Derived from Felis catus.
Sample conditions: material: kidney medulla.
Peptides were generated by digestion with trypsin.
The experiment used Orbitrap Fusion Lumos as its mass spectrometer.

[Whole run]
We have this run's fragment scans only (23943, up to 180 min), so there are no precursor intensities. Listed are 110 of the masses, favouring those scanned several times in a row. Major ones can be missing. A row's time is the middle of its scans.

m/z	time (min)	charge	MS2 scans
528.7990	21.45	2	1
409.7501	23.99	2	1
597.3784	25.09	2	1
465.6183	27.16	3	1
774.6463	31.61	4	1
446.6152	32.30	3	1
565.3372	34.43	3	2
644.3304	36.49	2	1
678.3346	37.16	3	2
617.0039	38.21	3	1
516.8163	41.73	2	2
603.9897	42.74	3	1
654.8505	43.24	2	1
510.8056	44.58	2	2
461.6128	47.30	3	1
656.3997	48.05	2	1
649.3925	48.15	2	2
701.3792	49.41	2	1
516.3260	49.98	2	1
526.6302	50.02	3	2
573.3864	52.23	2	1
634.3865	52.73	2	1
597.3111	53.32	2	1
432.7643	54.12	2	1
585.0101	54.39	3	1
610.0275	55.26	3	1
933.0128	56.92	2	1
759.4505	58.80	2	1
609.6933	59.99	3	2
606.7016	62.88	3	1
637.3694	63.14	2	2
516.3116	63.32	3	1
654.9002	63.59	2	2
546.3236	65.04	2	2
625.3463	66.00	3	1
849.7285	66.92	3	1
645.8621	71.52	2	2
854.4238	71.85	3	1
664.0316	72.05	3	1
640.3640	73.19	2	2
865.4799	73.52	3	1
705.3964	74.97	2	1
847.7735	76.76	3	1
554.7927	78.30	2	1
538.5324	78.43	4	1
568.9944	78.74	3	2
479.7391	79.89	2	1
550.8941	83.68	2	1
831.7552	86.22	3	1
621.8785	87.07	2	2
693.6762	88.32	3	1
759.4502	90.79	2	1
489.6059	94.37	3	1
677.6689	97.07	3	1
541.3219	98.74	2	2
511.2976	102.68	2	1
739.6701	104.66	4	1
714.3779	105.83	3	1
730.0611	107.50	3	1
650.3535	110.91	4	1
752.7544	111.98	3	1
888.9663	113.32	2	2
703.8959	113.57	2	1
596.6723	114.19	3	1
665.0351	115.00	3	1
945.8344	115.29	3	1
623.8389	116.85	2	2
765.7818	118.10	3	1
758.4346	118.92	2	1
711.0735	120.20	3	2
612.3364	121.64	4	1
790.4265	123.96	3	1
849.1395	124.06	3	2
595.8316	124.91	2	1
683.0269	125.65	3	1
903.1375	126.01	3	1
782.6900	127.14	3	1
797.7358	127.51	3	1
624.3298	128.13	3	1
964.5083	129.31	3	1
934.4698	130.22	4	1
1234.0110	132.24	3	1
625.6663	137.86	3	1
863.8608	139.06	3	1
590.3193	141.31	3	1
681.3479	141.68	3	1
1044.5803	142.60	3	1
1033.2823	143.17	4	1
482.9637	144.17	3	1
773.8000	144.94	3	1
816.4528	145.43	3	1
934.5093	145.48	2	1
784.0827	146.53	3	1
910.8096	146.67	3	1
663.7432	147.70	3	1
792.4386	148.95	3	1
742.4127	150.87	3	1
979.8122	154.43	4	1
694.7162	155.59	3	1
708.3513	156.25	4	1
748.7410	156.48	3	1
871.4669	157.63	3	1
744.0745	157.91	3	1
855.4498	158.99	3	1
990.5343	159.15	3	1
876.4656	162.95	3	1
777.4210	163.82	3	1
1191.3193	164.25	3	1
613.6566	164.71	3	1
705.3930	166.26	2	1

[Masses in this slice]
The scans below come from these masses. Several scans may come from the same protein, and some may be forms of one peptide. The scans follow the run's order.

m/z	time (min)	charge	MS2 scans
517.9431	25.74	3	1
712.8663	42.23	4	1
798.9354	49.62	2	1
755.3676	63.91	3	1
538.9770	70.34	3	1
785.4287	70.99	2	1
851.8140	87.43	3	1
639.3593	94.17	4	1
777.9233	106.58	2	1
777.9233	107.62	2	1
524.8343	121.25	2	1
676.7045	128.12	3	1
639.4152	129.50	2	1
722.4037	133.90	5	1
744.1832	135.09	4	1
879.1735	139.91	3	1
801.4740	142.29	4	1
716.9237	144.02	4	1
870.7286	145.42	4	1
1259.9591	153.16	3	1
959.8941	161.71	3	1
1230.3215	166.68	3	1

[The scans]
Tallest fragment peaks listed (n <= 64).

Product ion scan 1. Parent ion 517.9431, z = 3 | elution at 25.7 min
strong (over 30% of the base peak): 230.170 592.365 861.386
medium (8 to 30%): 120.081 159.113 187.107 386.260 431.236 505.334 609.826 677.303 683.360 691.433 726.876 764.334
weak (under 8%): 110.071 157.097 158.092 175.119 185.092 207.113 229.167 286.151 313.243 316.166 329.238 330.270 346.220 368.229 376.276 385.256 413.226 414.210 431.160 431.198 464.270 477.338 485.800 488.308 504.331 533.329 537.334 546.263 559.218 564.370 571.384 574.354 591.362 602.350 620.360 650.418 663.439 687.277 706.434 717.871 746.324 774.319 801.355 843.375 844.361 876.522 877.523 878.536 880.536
Fragment assignments: 120.081 [imm(F)], 157.097 [int PS-CO], 158.092 [y1-NH3+], 159.113 [a2+], 175.119 [y1+], 185.092 [int PS], 187.107 [b2+], 230.170 [cleaved tag], 286.151 [y2-NH3+], 316.166 [b3-H2O+], 346.220 [b4++], 413.226 [y3-H2O+], 414.210 [y3-NH3+], 431.160 [int PSMD], 431.198 [y7++], 431.236 [y3+], 477.338 [int FK(tmt)-CO], 505.334 [int FK(tmt)], 546.263 [y4+], 559.218 [int PSMDQ], 574.354 [int SFK(tmt)-H2O], 592.365 [int SFK(tmt)], 609.826 [y8++], 663.439 [a4+], 677.303 [y5+], 683.360 [y9++], 687.277 [int PSMDQQ], 691.433 [b4+], 717.871 [y10-H2O++], 726.876 [y10++], 746.324 [y6-H2O+], 764.334 [y6+], 843.375 [y7-H2O+], 844.361 [y7-NH3+], 861.386 [y7+]
Peptide candidates:
1. VSFK(tmt)PSMDQQR (confidence 99%)
From: Inter-alpha-trypsin inhibitor heavy chain H3 (ITIH3, A0ABI8ADT4)

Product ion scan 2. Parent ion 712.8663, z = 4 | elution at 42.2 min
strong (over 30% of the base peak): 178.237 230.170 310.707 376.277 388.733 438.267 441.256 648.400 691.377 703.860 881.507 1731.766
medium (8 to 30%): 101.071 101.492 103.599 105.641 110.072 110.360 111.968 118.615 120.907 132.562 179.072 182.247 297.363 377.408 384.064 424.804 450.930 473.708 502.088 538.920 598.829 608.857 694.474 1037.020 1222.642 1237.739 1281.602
Fragment assignments: 101.071 [imm(Q)], 110.072 [imm(H)], 230.170 [cleaved tag], 376.277 [y1+], 388.733 [b5++], 438.267 [b2+], 441.256 [y6++], 598.829 [y9++], 648.400 [b4+], 881.507 [y6+]
Peptide candidates:
1. (tmt)-AHPLQLDSSSDASNSIDGPDHVK(tmt) (confidence 90%)
From: Trafficking protein particle complex 8 (TRAPPC8, A0ABI7XRT9)

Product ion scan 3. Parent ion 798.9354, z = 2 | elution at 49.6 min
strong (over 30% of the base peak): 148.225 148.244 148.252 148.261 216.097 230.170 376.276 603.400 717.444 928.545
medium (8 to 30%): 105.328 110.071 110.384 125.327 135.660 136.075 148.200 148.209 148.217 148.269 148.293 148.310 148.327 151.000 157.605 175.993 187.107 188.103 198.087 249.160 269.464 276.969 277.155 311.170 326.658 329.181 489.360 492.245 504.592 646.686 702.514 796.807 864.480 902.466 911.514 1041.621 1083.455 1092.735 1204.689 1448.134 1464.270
Fragment assignments: 136.075 [imm(Y)], 188.103 [a2+], 198.087 [b2-H2O+], 216.097 [b2+], 230.170 [cleaved tag], 311.170 [b3-H2O+], 329.181 [b3+], 376.276 [y1+], 489.360 [y2+], 492.245 [b4+], 603.400 [y3+], 717.444 [y4+], 864.480 [y5+], 928.545 [y6-CH4SO+], 1041.621 [y7-CH4SO+], 1204.689 [y8-CH4SO+]
Peptide candidates:
1. NTLYLQM(ox)NNLK(tmt) (confidence 99%)
From: a variant or close relative of Ig-like domain-containing protein (A0ABI7Y1J8)

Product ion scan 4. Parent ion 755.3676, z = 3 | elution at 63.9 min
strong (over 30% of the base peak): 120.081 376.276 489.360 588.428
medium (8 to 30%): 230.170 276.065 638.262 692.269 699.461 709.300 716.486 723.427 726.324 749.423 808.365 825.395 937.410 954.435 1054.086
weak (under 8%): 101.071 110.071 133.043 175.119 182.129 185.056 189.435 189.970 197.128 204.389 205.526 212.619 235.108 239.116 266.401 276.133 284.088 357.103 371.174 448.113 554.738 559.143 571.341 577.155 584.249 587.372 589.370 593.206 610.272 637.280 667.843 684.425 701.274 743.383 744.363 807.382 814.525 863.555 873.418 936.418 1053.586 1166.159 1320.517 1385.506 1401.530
Fragment assignments: 101.071 [a1+], 110.071 [imm(H)], 120.081 [imm(F)], 133.043 [imm(C(cam))], 230.170 [cleaved tag], 276.065 [int DC(cam)], 276.133 [int FQ], 371.174 [b3-H2O+], 376.276 [y1+], 448.113 [int GDC(cam)D], 489.360 [y2+], 554.738 [b10-H2O++], 588.428 [y3+], 637.280 [b5-H2O+], 638.262 [b5-NH3+], 692.269 [b12-H2O++], 699.461 [y4-NH3+], 701.274 [b12++], 709.300 [b6-NH3+], 716.486 [y4+], 726.324 [b6+], 807.382 [b7-H2O+], 808.365 [b7-NH3+], 825.395 [b7+], 863.555 [y5+], 936.418 [b8-H2O+], 937.410 [b8-NH3+], 954.435 [b8+], 1401.530 [b12+]
Peptide candidates:
1. QLM(ox)EHAVEGDC(cam)DFQVLK(tmt) (confidence 99%)
From: Alpha-2-HS-glycoprotein (AHSG, A0ABI7YYG7)

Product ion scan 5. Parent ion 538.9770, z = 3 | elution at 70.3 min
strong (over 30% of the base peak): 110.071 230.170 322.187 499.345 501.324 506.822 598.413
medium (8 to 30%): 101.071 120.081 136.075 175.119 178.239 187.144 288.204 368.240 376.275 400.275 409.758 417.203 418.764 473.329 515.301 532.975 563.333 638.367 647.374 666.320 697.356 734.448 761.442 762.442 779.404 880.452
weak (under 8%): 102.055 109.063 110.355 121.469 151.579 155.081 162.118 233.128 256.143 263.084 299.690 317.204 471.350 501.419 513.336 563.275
Fragment assignments: 101.071 [imm(Q)], 110.071 [imm(H)], 120.081 [imm(F)], 175.119 [y1+], 230.170 [cleaved tag], 322.187 [y2+], 368.240 [b5++], 400.275 [b2+], 409.758 [b6-H2O++], 418.764 [b6++], 471.350 [a3+], 499.345 [b3+], 532.975 [p-H2O+++], 598.413 [b4+], 638.367 [b10-H2O++], 647.374 [b10++], 666.320 [y5+], 779.404 [y6+], 880.452 [y7+]
Peptide candidates:
1. (tmt)-VAVVHTLQTDFR (confidence 99%)
From: B30.2/SPRY domain-containing protein (SPRYD4, A0ABI7XBX6)

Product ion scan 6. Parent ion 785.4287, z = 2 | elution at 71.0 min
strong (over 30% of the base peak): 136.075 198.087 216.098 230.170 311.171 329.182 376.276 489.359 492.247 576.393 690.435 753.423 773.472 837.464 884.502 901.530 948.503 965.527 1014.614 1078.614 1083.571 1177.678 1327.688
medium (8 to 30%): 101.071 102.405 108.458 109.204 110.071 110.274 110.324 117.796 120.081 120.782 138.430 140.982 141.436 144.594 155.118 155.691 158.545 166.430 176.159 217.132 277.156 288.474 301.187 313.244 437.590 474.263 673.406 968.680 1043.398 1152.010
Fragment assignments: 101.071 [imm(Q)], 136.075 [imm(Y)], 198.087 [b2-H2O+], 216.098 [b2+], 230.170 [cleaved tag], 277.156 [int LY], 301.187 [a3+], 311.171 [b3-H2O+], 329.182 [b3+], 376.276 [y1+], 474.263 [y6-H2O++], 489.359 [y2+], 492.247 [b4+], 576.393 [y3+], 673.406 [y4-NH3+], 690.435 [y4+], 773.472 [y5-CH4SO+], 837.464 [y5+], 901.530 [y6-CH4SO+], 948.503 [y6-NH3+], 965.527 [y6+], 1014.614 [y7-CH4SO+], 1078.614 [y7+], 1177.678 [y8-CH4SO+]
Peptide candidates:
1. NTLYLQM(ox)NSLK(tmt) (confidence 80%)
2. NTIYLQM(ox)NSLK(tmt) (confidence 15%)
From: Ig-like domain-containing protein (A0ABI7Y1J8)

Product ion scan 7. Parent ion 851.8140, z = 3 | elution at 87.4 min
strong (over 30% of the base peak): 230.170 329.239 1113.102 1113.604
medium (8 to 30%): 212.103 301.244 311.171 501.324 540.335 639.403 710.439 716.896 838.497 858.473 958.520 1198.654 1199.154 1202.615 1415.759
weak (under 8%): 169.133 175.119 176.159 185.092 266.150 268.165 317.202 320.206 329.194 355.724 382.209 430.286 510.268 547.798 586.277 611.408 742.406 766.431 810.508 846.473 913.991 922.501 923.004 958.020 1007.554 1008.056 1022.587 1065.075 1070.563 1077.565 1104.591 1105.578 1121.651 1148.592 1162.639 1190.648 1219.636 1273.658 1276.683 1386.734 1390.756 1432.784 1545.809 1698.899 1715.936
Fragment assignments: 175.119 [y1+], 185.092 [int PS], 212.103 [int PN], 230.170 [cleaved tag], 268.165 [int PVA], 301.244 [a1+], 311.171 [int PNV], 329.194 [y3+], 329.239 [b1+], 382.209 [int PNVA], 510.268 [int PNVAQ], 540.335 [b3+], 547.798 [y10++], 586.277 [y5+], 611.408 [a4+], 639.403 [b4+], 710.439 [b5+], 716.896 [y14++], 742.406 [y22+++], 766.431 [y15++], 810.508 [a6+], 838.497 [b6+], 858.473 [y17++], 913.991 [y18-NH3++], 922.501 [y18++], 923.004 [y18++ M+1], 958.020 [y19++], 958.520 [y19++ M+1], 1007.554 [y20++], 1008.056 [y20++ M+1], 1022.587 [b8+], 1077.565 [y10-NH3+], 1113.102 [y22++], 1113.604 [y22++ M+1], 1121.651 [b9+], 1148.592 [y11-NH3+], 1219.636 [y12-NH3+], 1415.759 [y14-NH3+], 1432.784 [y14+], 1698.899 [y17-NH3+], 1715.936 [y17+]
Peptide candidates:
1. (tmt)-VPNVAQPSVPVAAGPVVRPC(cam)PGR (confidence 99%)
From: Alpha-2-HS-glycoprotein (AHSG, A0ABI7YYG7)

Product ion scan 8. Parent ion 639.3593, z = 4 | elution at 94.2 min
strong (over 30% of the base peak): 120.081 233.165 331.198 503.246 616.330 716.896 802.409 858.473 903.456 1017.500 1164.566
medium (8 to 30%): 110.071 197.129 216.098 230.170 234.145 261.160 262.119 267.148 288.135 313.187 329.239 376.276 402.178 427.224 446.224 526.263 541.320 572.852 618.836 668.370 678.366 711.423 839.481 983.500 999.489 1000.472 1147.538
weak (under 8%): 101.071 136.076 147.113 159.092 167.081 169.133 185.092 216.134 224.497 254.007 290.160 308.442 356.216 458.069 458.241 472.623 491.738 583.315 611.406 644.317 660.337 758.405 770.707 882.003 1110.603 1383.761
Relative to scan 7, this peptide measures about 0.99 Da heavier. Shared peaks include scan 7's b1+, y14++ and y17++. Moved by the same mass: scan 7's b3+ to 541.320, b5+ to 711.423, b6+ to 839.481.
Fragment assignments: 101.071 [imm(Q)], 230.170 [cleaved tag], 329.239 [b1+], 541.320 [b3+], 583.315 [y11++], 618.836 [y12++], 668.370 [y13++], 711.423 [b5+], 716.896 [y14++], 839.481 [b6+], 858.473 [y17++]
Peptide candidates:
1. (tmt)-VPN(deam)VAQPSVPVAAGPVVRPC(cam)PGR (confidence 85%)
From: Alpha-2-HS-glycoprotein (AHSG, A0ABI7YYG7)

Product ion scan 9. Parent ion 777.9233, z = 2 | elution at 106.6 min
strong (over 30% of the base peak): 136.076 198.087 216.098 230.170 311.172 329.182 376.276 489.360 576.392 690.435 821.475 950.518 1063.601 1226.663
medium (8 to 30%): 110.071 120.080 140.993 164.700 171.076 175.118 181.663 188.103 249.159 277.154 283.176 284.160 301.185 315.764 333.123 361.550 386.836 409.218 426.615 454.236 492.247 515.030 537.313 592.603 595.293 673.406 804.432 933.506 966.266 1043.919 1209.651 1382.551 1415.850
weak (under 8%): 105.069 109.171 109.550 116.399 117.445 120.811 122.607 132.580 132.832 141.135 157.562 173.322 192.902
Fragment assignments: 136.076 [imm(Y)], 188.103 [a2+], 198.087 [b2-H2O+], 216.098 [b2+], 230.170 [cleaved tag], 249.159 [int LY-CO], 277.154 [int LY], 301.185 [a3+], 311.172 [b3-H2O+], 329.182 [b3+], 333.123 [int MNS], 376.276 [y1+], 489.360 [y2+], 492.247 [b4+], 576.392 [y3+], 673.406 [y4-NH3+], 690.435 [y4+], 821.475 [y5+], 950.518 [y6+], 1063.601 [y7+], 1226.663 [y8+]
Peptide candidates:
1. NTLYLEMNSLK(tmt) (confidence 99%)
From: Ig-like domain-containing protein (A0ABI7Y1J8) (or a close relative)

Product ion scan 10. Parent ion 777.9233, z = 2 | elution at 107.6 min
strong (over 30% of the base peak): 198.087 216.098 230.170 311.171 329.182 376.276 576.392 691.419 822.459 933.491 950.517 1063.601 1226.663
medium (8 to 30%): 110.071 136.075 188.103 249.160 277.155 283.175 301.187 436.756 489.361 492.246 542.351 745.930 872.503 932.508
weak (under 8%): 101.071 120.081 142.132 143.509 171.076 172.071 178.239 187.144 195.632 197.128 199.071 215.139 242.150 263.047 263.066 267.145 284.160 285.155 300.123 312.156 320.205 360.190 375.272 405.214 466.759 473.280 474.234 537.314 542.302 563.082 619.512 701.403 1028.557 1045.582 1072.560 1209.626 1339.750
Fragment assignments: 101.071 [imm(Q)], 136.075 [imm(Y)], 187.144 [int TL-CO], 188.103 [a2+], 197.128 [int TL-H2O], 198.087 [b2-H2O+], 199.071 [b2-NH3+], 215.139 [int TL], 216.098 [b2+], 230.170 [cleaved tag], 242.150 [int LQ], 249.160 [int LY-CO], 277.155 [int LY], 301.187 [a3+], 311.171 [b3-H2O+], 312.156 [b3-NH3+], 329.182 [b3+], 376.276 [y1+], 405.214 [int YLQ], 466.759 [y6-H2O++], 474.234 [b4-H2O+], 489.361 [y2+], 492.246 [b4+], 576.392 [y3+], 691.419 [y4+], 822.459 [y5+], 932.508 [y6-H2O+], 933.491 [y6-NH3+], 950.517 [y6+], 1045.582 [y7-H2O+], 1063.601 [y7+], 1226.663 [y8+], 1339.750 [y9+]
Peptide candidates:
1. NTLYLQMDSLK(tmt) (confidence 99%)
From: Ig-like domain-containing protein (A0ABI7Y1J8) (or a close relative)

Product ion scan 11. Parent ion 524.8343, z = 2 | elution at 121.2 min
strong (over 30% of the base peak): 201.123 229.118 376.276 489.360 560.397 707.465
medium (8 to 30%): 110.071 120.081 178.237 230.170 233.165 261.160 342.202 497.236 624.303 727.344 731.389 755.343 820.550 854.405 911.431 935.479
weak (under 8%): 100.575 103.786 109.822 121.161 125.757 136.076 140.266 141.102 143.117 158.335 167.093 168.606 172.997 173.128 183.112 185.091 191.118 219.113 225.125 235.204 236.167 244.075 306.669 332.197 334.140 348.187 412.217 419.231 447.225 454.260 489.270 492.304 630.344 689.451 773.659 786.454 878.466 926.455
Fragment assignments: 120.081 [imm(F)], 191.118 [int FA-CO], 201.123 [a2+], 219.113 [int FA], 229.118 [b2+], 230.170 [cleaved tag], 233.165 [int IF-CO], 261.160 [int IF], 332.197 [int IFA], 342.202 [b3+], 376.276 [y1+], 489.270 [b4+], 489.360 [y2+], 560.397 [y3+], 689.451 [y4-H2O+], 707.465 [y4+], 820.550 [y5+]
Peptide candidates:
1. DIIFAIK(tmt) (confidence 95%)
From: Pyruvate dehydrogenase E1 component subunit beta (PDHB, A0ABI7YSZ8)

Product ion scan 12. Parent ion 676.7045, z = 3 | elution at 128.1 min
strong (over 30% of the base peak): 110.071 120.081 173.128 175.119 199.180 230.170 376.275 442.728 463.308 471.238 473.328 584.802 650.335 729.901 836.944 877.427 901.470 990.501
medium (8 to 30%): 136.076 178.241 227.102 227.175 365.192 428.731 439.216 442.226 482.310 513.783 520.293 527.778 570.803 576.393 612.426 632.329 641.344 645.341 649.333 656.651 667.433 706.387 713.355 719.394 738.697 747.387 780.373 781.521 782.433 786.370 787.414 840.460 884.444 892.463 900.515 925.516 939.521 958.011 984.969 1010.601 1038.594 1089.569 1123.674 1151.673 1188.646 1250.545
Fragment assignments: 175.119 [y1+], 199.180 [a2+], 227.175 [b2+], 439.216 [y7++], 520.293 [y4+], 649.333 [y5+], 729.901 [y12++], 780.373 [y6+], 787.414 [y13++], 836.944 [y14++], 840.460 [b7+], 877.427 [y7+], 892.463 [y15-H2O++], 901.470 [y15++], 939.521 [b8+], 958.011 [y16++], 990.501 [y8+], 1010.601 [a9+], 1038.594 [b9+], 1089.569 [y9+], 1123.674 [a10+], 1151.673 [b10+], 1188.646 [y10+]
Peptide candidates:
1. LLEVDNRVVLPMEMTIR (confidence 99%)
From: Cytochrome c oxidase subunit 2 (MT-CO2, P48890)

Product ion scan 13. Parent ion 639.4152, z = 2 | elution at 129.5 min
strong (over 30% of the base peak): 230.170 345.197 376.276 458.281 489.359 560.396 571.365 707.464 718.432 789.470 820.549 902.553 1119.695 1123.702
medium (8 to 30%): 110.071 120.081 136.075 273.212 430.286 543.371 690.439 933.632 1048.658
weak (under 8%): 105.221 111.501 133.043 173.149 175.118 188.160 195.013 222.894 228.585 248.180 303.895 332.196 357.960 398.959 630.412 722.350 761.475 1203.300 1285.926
Compared with scan 11, the neutral mass is about 229.16 Da heavier. Recurring here: that scan's y1+, y2+, y3+, y4+ and y5+. Shifted by that mass: that scan's b2+ to 458.281, b3+ to 571.365, b4+ to 718.432.
Fragment assignments: 120.081 [imm(F)], 230.170 [cleaved tag], 332.196 [int IFA], 345.197 [b1+], 376.276 [y1+], 430.286 [a2+], 458.281 [b2+], 489.359 [y2+], 543.371 [a3+], 560.396 [y3+], 571.365 [b3+], 630.412 [p-H2O++], 690.439 [y4-NH3+], 707.464 [y4+], 718.432 [b4+], 761.475 [a5+], 789.470 [b5+], 820.549 [y5+], 902.553 [b6+], 933.632 [y6+]
Peptide candidates:
1. (tmt)-DIIFAIK(tmt) (confidence 98%)
From: Pyruvate dehydrogenase E1 component subunit beta (PDHB, A0ABI7YSZ8)

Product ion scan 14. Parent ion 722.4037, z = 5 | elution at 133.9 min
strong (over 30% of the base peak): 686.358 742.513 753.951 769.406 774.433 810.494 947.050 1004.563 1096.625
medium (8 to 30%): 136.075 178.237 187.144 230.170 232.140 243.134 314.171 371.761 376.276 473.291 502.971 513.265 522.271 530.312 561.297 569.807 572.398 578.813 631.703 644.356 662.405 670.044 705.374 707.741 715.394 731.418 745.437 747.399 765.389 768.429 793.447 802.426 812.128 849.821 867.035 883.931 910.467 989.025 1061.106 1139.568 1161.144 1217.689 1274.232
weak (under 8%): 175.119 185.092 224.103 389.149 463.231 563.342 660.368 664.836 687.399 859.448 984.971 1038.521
Fragment assignments: 175.119 [y1+], 230.170 [cleaved tag], 243.134 [int LE], 314.171 [b4-NH3++], 371.761 [y4++], 389.149 [int LDC(cam)], 473.291 [b2+], 502.971 [y11+++], 522.271 [b9-H2O++], 530.312 [b3+], 578.813 [b10-H2O++], 631.703 [y14+++], 644.356 [b4+], 670.044 [y15+++], 687.399 [a5+], 707.741 [y16+++], 715.394 [b5+], 731.418 [y17+++], 742.513 [y4+], 745.437 [y11-NH3++], 753.951 [y11++], 774.433 [y18+++], 802.426 [b6+], 810.494 [y12++], 812.128 [y19+++], 849.821 [y20+++], 859.448 [b7+], 867.035 [y13++], 947.050 [y14++], 1004.563 [y15++], 1061.106 [y16++], 1096.625 [y17++], 1161.144 [y18++], 1217.689 [y19++], 1274.232 [y20++]
Peptide candidates:
1. K(tmt)DGNASGTTLLEALDC(cam)ILPPTRPTDK(tmt)PLR (confidence 99%)
From: Elongation factor 1-alpha 1 (EEF1A1, Q66RN5)

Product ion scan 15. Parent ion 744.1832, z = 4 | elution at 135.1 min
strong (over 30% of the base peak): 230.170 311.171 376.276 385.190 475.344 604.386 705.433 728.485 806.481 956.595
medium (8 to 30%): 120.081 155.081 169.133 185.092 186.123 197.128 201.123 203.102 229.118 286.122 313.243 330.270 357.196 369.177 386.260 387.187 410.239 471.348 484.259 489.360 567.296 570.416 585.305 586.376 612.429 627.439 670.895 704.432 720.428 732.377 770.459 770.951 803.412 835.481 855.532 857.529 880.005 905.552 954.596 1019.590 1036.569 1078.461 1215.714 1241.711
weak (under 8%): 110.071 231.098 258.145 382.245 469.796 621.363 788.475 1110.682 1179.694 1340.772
Fragment assignments: 120.081 [imm(F)], 155.081 [int PG], 169.133 [int PV-CO], 185.092 [int TT-H2O], 197.128 [int PV], 201.123 [a2+], 203.102 [int TT], 229.118 [b2+], 230.170 [cleaved tag], 231.098 [int ET], 258.145 [int TGV], 286.122 [int PGM], 311.171 [int PVN], 369.177 [b4-H2O+], 376.276 [y1+], 385.190 [int PGMV], 387.187 [b4+], 410.239 [int PVNV], 469.796 [b7-H2O++], 471.348 [int LK(tmt)], 475.344 [y2+], 484.259 [int PGMVV], 570.416 [int VLK(tmt)], 585.305 [int PGMVVT], 586.376 [y3-H2O+], 604.386 [y3+], 621.363 [b10++], 627.439 [int GVLK(tmt)], 670.895 [b11++], 705.433 [y4+], 720.428 [b12++], 770.951 [b13++], 788.475 [y5-H2O+], 806.481 [y5+], 835.481 [b14-H2O++], 880.005 [b15++], 905.552 [y6+], 956.595 [b7+], 1019.590 [y7+], 1215.714 [y9+], 1241.711 [b10+], 1340.772 [b11+]
Peptide candidates:
1. VETGVLK(tmt)PGMVVTFAPVNVTTEVK(tmt) (confidence 99%)
From: Elongation factor 1-alpha 1 (EEF1A1, Q66RN5)

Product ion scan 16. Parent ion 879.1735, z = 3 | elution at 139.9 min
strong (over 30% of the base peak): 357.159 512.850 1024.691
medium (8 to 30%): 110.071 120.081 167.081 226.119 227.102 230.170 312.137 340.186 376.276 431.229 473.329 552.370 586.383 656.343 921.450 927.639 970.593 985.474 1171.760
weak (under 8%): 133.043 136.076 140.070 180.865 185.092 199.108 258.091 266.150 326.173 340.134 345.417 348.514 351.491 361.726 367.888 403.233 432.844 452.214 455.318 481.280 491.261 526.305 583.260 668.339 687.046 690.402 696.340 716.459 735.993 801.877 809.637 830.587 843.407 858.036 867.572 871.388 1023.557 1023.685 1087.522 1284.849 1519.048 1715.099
Fragment assignments: 120.081 [imm(F)], 133.043 [a1+], 167.081 [int PS-H2O], 185.092 [int PS], 199.108 [int PE-CO], 226.119 [int PGA], 227.102 [int PE], 230.170 [cleaved tag], 258.091 [b2+], 326.173 [int VPE], 340.186 [int PEI], 357.159 [b3+], 376.276 [y1+], 431.229 [int PSVF], 455.318 [y2-H2O+], 473.329 [y2+], 512.850 [y5++], 552.370 [int PPK(tmt)], 583.260 [b5+], 586.383 [y6++], 668.339 [a6+], 696.340 [b6+], 716.459 [y8++], 830.587 [y3+], 858.036 [y11++], 921.450 [b9+], 927.639 [y4+], 970.593 [y14++], 1024.691 [y5+], 1087.522 [b11-H2O+], 1171.760 [y6+], 1284.849 [y7+]
Peptide candidates:
1. C(cam)PVPEIPGAPSVFIFPPK(tmt)PK(tmt) (confidence 99%)
From: a variant or close relative of Ig-like domain-containing protein (A0ABI7Y1J8)

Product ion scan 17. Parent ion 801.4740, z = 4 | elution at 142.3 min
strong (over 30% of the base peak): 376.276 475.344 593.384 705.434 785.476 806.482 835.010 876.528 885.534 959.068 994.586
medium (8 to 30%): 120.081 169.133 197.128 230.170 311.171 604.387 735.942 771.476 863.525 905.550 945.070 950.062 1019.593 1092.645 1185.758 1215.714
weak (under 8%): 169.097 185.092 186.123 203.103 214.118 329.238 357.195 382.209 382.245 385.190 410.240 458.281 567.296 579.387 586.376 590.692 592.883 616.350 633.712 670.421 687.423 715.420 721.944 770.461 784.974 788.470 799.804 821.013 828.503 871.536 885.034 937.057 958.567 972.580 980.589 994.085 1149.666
Against scan 15, this peptide measures about 229.16 Da heavier. The peaks in common include scan 15's y1+, y2+, y3+, y4+, y5+, y6+, y7+ and y9+. Moved by the same mass, divided by the ion's charge: that scan's b2+ to 458.281, b4+ to 616.350, b7+ to 1185.758, b10++ to 735.942, b11++ to 785.476.
Fragment assignments: 120.081 [imm(F)], 169.097 [int AP], 169.133 [int PV-CO], 185.092 [int TT-H2O], 186.123 [int VN-CO], 197.128 [int PV], 203.103 [int TT], 214.118 [int VN], 230.170 [cleaved tag], 311.171 [int PVN], 329.238 [b1+], 376.276 [y1+], 382.209 [int APVN], 385.190 [int PGMV], 410.240 [int PVNV], 458.281 [b2+], 475.344 [y2+], 586.376 [y3-H2O+], 593.384 [b7++], 604.387 [y3+], 616.350 [b4+], 670.421 [b9++], 687.423 [y4-H2O+], 705.434 [y4+], 715.420 [b5+], 735.942 [b10++], 785.476 [b11++], 788.470 [y5-H2O+], 806.482 [y5+], 828.503 [b6+], 835.010 [b12++], 876.528 [b13-H2O++], 885.534 [b13++], 905.550 [y6+], 950.062 [b14-H2O++], 959.068 [b14++], 994.586 [b15++], 1019.593 [y7+], 1092.645 [b17++], 1149.666 [b18++], 1185.758 [b7+], 1215.714 [y9+]
Peptide candidates:
1. (tmt)-VETGVLK(tmt)PGMVVTFAPVNVTTEVK(tmt) (confidence 99%)
From: Elongation factor 1-alpha 1 (EEF1A1, Q66RN5)

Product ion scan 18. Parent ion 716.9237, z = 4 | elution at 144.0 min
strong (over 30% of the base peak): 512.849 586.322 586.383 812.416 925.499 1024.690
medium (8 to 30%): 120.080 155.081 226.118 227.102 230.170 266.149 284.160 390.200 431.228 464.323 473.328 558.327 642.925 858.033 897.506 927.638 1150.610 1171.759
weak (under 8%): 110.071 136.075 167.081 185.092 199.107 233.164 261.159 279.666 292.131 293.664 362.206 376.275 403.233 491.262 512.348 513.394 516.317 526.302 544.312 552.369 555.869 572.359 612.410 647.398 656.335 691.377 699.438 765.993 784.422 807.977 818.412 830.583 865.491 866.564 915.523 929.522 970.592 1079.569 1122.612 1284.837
Relative to scan 16, this peptide measures about 229.17 Da heavier. Shared peaks include that scan's y4+, y5+, y5++, y6+, y6++, y7+, y11++ and y14++. Shifted by that mass: that scan's b3+ to 586.322, b5+ to 812.416, b6+ to 925.499, b9+ to 1150.610.
Fragment assignments: 120.080 [imm(F)], 155.081 [int PG], 167.081 [int PS-H2O], 185.092 [int PS], 199.107 [int PE-CO], 226.118 [int PGA], 227.102 [int PE], 230.170 [cleaved tag], 233.164 [int FI-CO], 261.159 [int FI], 266.149 [int PSV-H2O], 284.160 [int PSV], 362.206 [a1+], 376.275 [y1+], 390.200 [b1+], 431.228 [int PSVF], 464.323 [y4++], 473.328 [y2+], 512.849 [y5++], 544.312 [int PSVFI], 552.369 [int PPK(tmt)], 558.327 [a3+], 572.359 [y11+++], 586.322 [b3+], 586.383 [y6++], 642.925 [y7++], 647.398 [y14+++], 691.377 [int PSVFIF], 699.438 [int FPPK(tmt)], 765.993 [y9++], 784.422 [a5+], 812.416 [b5+], 830.583 [y3+], 858.033 [y11++], 897.506 [a6+], 925.499 [b6+], 927.638 [y4+], 970.592 [y14++], 1024.690 [y5+], 1079.569 [b8+], 1122.612 [a9+], 1150.610 [b9+], 1171.759 [y6+], 1284.837 [y7+]
Peptide candidates:
1. (tmt)-C(cam)PVPEIPGAPSVFIFPPK(tmt)PK(tmt) (confidence 99%)
From: a variant or close relative of Ig-like domain-containing protein (A0ABI7Y1J8)

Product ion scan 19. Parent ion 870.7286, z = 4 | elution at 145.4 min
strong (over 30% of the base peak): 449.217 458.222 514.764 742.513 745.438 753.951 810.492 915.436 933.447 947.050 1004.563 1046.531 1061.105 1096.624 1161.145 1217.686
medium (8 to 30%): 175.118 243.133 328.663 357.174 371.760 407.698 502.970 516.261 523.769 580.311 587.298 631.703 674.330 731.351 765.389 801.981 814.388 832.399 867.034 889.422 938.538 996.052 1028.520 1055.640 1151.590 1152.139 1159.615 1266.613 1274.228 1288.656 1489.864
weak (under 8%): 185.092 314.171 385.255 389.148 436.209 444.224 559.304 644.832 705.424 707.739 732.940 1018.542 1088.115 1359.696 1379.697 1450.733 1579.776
Compared with scan 14, this peptide measures about 128.10 Da lighter. Recurring here: that scan's y14+++, y15++, y16++, y16+++, y17++, y18++, y19++ and y20++. Shifted by that mass: scan 14's b4+ to 516.261 (b3+ here), b5+ to 587.298 (b4+ here), b6+ to 674.330 (b5+ here), b7+ to 731.351 (b6+ here).
Fragment assignments: 175.118 [y1+], 243.133 [int LE], 314.171 [int LEA], 371.760 [y4++], 385.255 [y3+], 389.148 [int LDC(cam)], 502.970 [y11+++], 516.261 [b3+], 559.304 [a4+], 587.298 [b4+], 631.703 [y14+++], 674.330 [b5+], 705.424 [y10++], 707.739 [y16+++], 731.351 [b6+], 742.513 [y4+], 745.438 [y11-NH3++], 753.951 [y11++], 801.981 [y12-NH3++], 810.492 [y12++], 814.388 [b7-H2O+], 832.399 [b7+], 867.034 [y13++], 915.436 [b8-H2O+], 933.447 [b8+], 938.538 [y14-NH3++], 947.050 [y14++], 996.052 [y15-NH3++], 1004.563 [y15++], 1018.542 [a9+], 1028.520 [b9-H2O+], 1046.531 [b9+], 1055.640 [y7+], 1061.105 [y16++], 1088.115 [y17-NH3++], 1096.624 [y17++], 1152.139 [y18-H2O++], 1159.615 [b10+], 1161.145 [y18++], 1217.686 [y19++], 1274.228 [y20++], 1288.656 [b11+], 1359.696 [b12+], 1489.864 [y11-NH3+]
Peptide candidates:
1. (tmt)-DGNASGTTLLEALDC(cam)ILPPTRPTDK(tmt)PLR (confidence 99%)
From: Elongation factor 1-alpha 1 (EEF1A1, Q66RN5)

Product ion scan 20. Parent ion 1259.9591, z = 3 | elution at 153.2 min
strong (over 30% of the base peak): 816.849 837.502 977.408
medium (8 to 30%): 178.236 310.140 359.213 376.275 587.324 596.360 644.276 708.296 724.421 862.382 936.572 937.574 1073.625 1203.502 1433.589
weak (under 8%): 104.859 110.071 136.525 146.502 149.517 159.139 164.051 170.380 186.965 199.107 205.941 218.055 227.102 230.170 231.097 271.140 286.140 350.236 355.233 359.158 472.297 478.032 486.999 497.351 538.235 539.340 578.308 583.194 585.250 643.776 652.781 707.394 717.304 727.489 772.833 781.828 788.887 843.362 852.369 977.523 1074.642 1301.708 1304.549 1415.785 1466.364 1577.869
Fragment assignments: 110.071 [imm(H)], 199.107 [int PE-CO], 227.102 [int PE], 230.170 [cleaved tag], 231.097 [int ET], 271.140 [int QAA], 286.140 [int AVD], 355.233 [int AALV], 359.158 [int TEQ], 359.213 [b1+], 376.275 [y1+], 472.297 [b2+], 539.340 [y2+], 585.250 [int PETEQ], 587.324 [b3+], 596.360 [y3+], 707.394 [y4-NH3+], 724.421 [y4+], 837.502 [y5+], 862.382 [b5+], 936.572 [y6+], 937.574 [y6+ M+1], 977.408 [b6+], 1073.625 [y7+], 1203.502 [b8+], 1301.708 [y9+], 1304.549 [b9+], 1433.589 [b10+], 1577.869 [y11+]
Peptide candidates:
1. (tmt)-ELDC(cam)DDPETEQAALVAVDYINNHVLQGYK(tmt) (confidence 99%)
From: Alpha-2-HS-glycoprotein (AHSG, A0ABI7YYG7)

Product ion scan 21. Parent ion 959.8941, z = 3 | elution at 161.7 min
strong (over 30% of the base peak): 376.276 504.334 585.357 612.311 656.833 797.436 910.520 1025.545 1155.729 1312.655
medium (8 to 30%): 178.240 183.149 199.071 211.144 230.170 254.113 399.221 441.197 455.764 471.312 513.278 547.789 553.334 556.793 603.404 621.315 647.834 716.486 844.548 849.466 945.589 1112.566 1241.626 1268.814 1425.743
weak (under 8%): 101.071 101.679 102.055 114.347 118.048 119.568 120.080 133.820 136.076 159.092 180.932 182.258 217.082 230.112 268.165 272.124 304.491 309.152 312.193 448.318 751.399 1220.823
Fragment assignments: 101.071 [imm(Q)], 102.055 [imm(E)], 183.149 [int LP-CO], 199.071 [int SE-H2O], 211.144 [int LP], 217.082 [int SE], 230.112 [int TQ], 230.170 [cleaved tag], 312.193 [int PLT], 376.276 [y1+], 441.197 [int PDLD], 471.312 [b2+], 504.334 [y2+], 553.334 [int PLTQL], 585.357 [b3+], 603.404 [y3+], 716.486 [y4+], 797.436 [b5+], 844.548 [y5+], 910.520 [b6+], 945.589 [y6+], 1025.545 [b7+], 1155.729 [y8+], 1241.626 [b9+], 1268.814 [y9+], 1312.655 [b10+], 1425.743 [b11+]
Peptide candidates:
1. (tmt)-LQNPDLDSEALLALPLTQLVQK(tmt) (confidence 99%)
From: fatty acid amide hydrolase (FAAH, A0ABI8A8D0)

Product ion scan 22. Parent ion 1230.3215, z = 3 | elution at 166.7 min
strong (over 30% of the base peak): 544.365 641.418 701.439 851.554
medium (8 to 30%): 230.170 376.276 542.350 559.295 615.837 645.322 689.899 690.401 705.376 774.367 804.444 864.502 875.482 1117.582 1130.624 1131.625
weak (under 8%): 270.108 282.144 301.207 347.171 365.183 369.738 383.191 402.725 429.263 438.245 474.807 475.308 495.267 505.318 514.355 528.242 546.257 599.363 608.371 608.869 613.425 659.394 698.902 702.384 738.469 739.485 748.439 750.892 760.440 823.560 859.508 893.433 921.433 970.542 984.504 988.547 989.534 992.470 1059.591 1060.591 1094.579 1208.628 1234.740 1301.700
Fragment assignments: 230.170 [cleaved tag], 282.144 [int PPS], 301.207 [b1+], 376.276 [y1+], 383.191 [int PPST], 429.263 [b2+], 514.355 [a3+], 542.350 [b3+], 544.365 [y3+], 546.257 [int PPSTY], 613.425 [a4+], 641.418 [b4+], 645.322 [int PPSTYV], 659.394 [y4+], 738.469 [b5+], 760.440 [y5+], 823.560 [a6+], 851.554 [b6+], 859.508 [y6+], 970.542 [y7-H2O+], 988.547 [y7+], 1059.591 [y8+], 1060.591 [y8+ M+1], 1130.624 [y9+], 1131.625 [y9+ M+1]
Peptide candidates:
1. (tmt)-AQLVPLPPSTYVEFAVAATDC(cam)VAAEVTDPAK(tmt) (confidence 90%)
From: Alpha-2-HS-glycoprotein (AHSG, A0ABI7YYG7)

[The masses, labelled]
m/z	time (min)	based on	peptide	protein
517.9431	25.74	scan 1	VSFK(tmt)PSMDQQR	ITIH3
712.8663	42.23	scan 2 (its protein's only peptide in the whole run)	(tmt)-AHPLQLDSSSDASNSIDGPDHVK(tmt)	TRAPPC8 (rests on one peptide)
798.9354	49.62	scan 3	NTLYLQM(ox)NNLK(tmt)	a variant or close relative of Ig-like domain-containing protein (A0ABI7Y1J8)
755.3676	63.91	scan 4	QLM(ox)EHAVEGDC(cam)DFQVLK(tmt)	AHSG
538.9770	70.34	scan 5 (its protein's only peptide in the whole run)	(tmt)-VAVVHTLQTDFR	SPRYD4 (rests on one peptide)
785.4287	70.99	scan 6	NTLYLQM(ox)NSLK(tmt) (I or L uncertain)	Ig-like domain-containing protein (A0ABI7Y1J8)
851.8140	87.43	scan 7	(tmt)-VPNVAQPSVPVAAGPVVRPC(cam)PGR	AHSG
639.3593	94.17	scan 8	(tmt)-VPN(deam)VAQPSVPVAAGPVVRPC(cam)PGR	AHSG
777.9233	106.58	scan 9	NTLYLEMNSLK(tmt)	Ig-like domain-containing protein (A0ABI7Y1J8) (or a close relative)
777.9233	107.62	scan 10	NTLYLQMDSLK(tmt)	Ig-like domain-containing protein (A0ABI7Y1J8) (or a close relative)
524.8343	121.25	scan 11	DIIFAIK(tmt)	PDHB
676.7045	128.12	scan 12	LLEVDNRVVLPMEMTIR	MT-CO2
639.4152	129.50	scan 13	(tmt)-DIIFAIK(tmt)	PDHB
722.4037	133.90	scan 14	K(tmt)DGNASGTTLLEALDC(cam)ILPPTRPTDK(tmt)PLR	EEF1A1
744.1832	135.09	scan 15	VETGVLK(tmt)PGMVVTFAPVNVTTEVK(tmt)	EEF1A1
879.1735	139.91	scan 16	C(cam)PVPEIPGAPSVFIFPPK(tmt)PK(tmt)	a variant or close relative of Ig-like domain-containing protein (A0ABI7Y1J8)
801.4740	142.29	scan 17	(tmt)-VETGVLK(tmt)PGMVVTFAPVNVTTEVK(tmt)	EEF1A1
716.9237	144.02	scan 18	(tmt)-C(cam)PVPEIPGAPSVFIFPPK(tmt)PK(tmt)	a variant or close relative of Ig-like domain-containing protein (A0ABI7Y1J8)
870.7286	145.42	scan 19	(tmt)-DGNASGTTLLEALDC(cam)ILPPTRPTDK(tmt)PLR	EEF1A1
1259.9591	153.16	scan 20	(tmt)-ELDC(cam)DDPETEQAALVAVDYINNHVLQGYK(tmt)	AHSG
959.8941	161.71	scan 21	(tmt)-LQNPDLDSEALLALPLTQLVQK(tmt)	FAAH
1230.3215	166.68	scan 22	(tmt)-AQLVPLPPSTYVEFAVAATDC(cam)VAAEVTDPAK(tmt)	AHSG

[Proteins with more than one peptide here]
- Scans 3, 6, 9, 10, 16 and 18: 5 peptides of Ig-like domain-containing protein (A0ABI7Y1J8) or of its close relatives.
- Scans 4, 7, 8, 20 and 22: 4 peptides of Alpha-2-HS-glycoprotein (AHSG, A0ABI7YYG7). These scans cover residues 29-57, 104-120, 188-218 and 333-355 of its 361 residues.
- Scans 14, 15, 17 and 19: 3 peptides of Elongation factor 1-alpha 1 (EEF1A1, Q66RN5). These scans cover residues 219-247 and 267-290 of its 462 residues.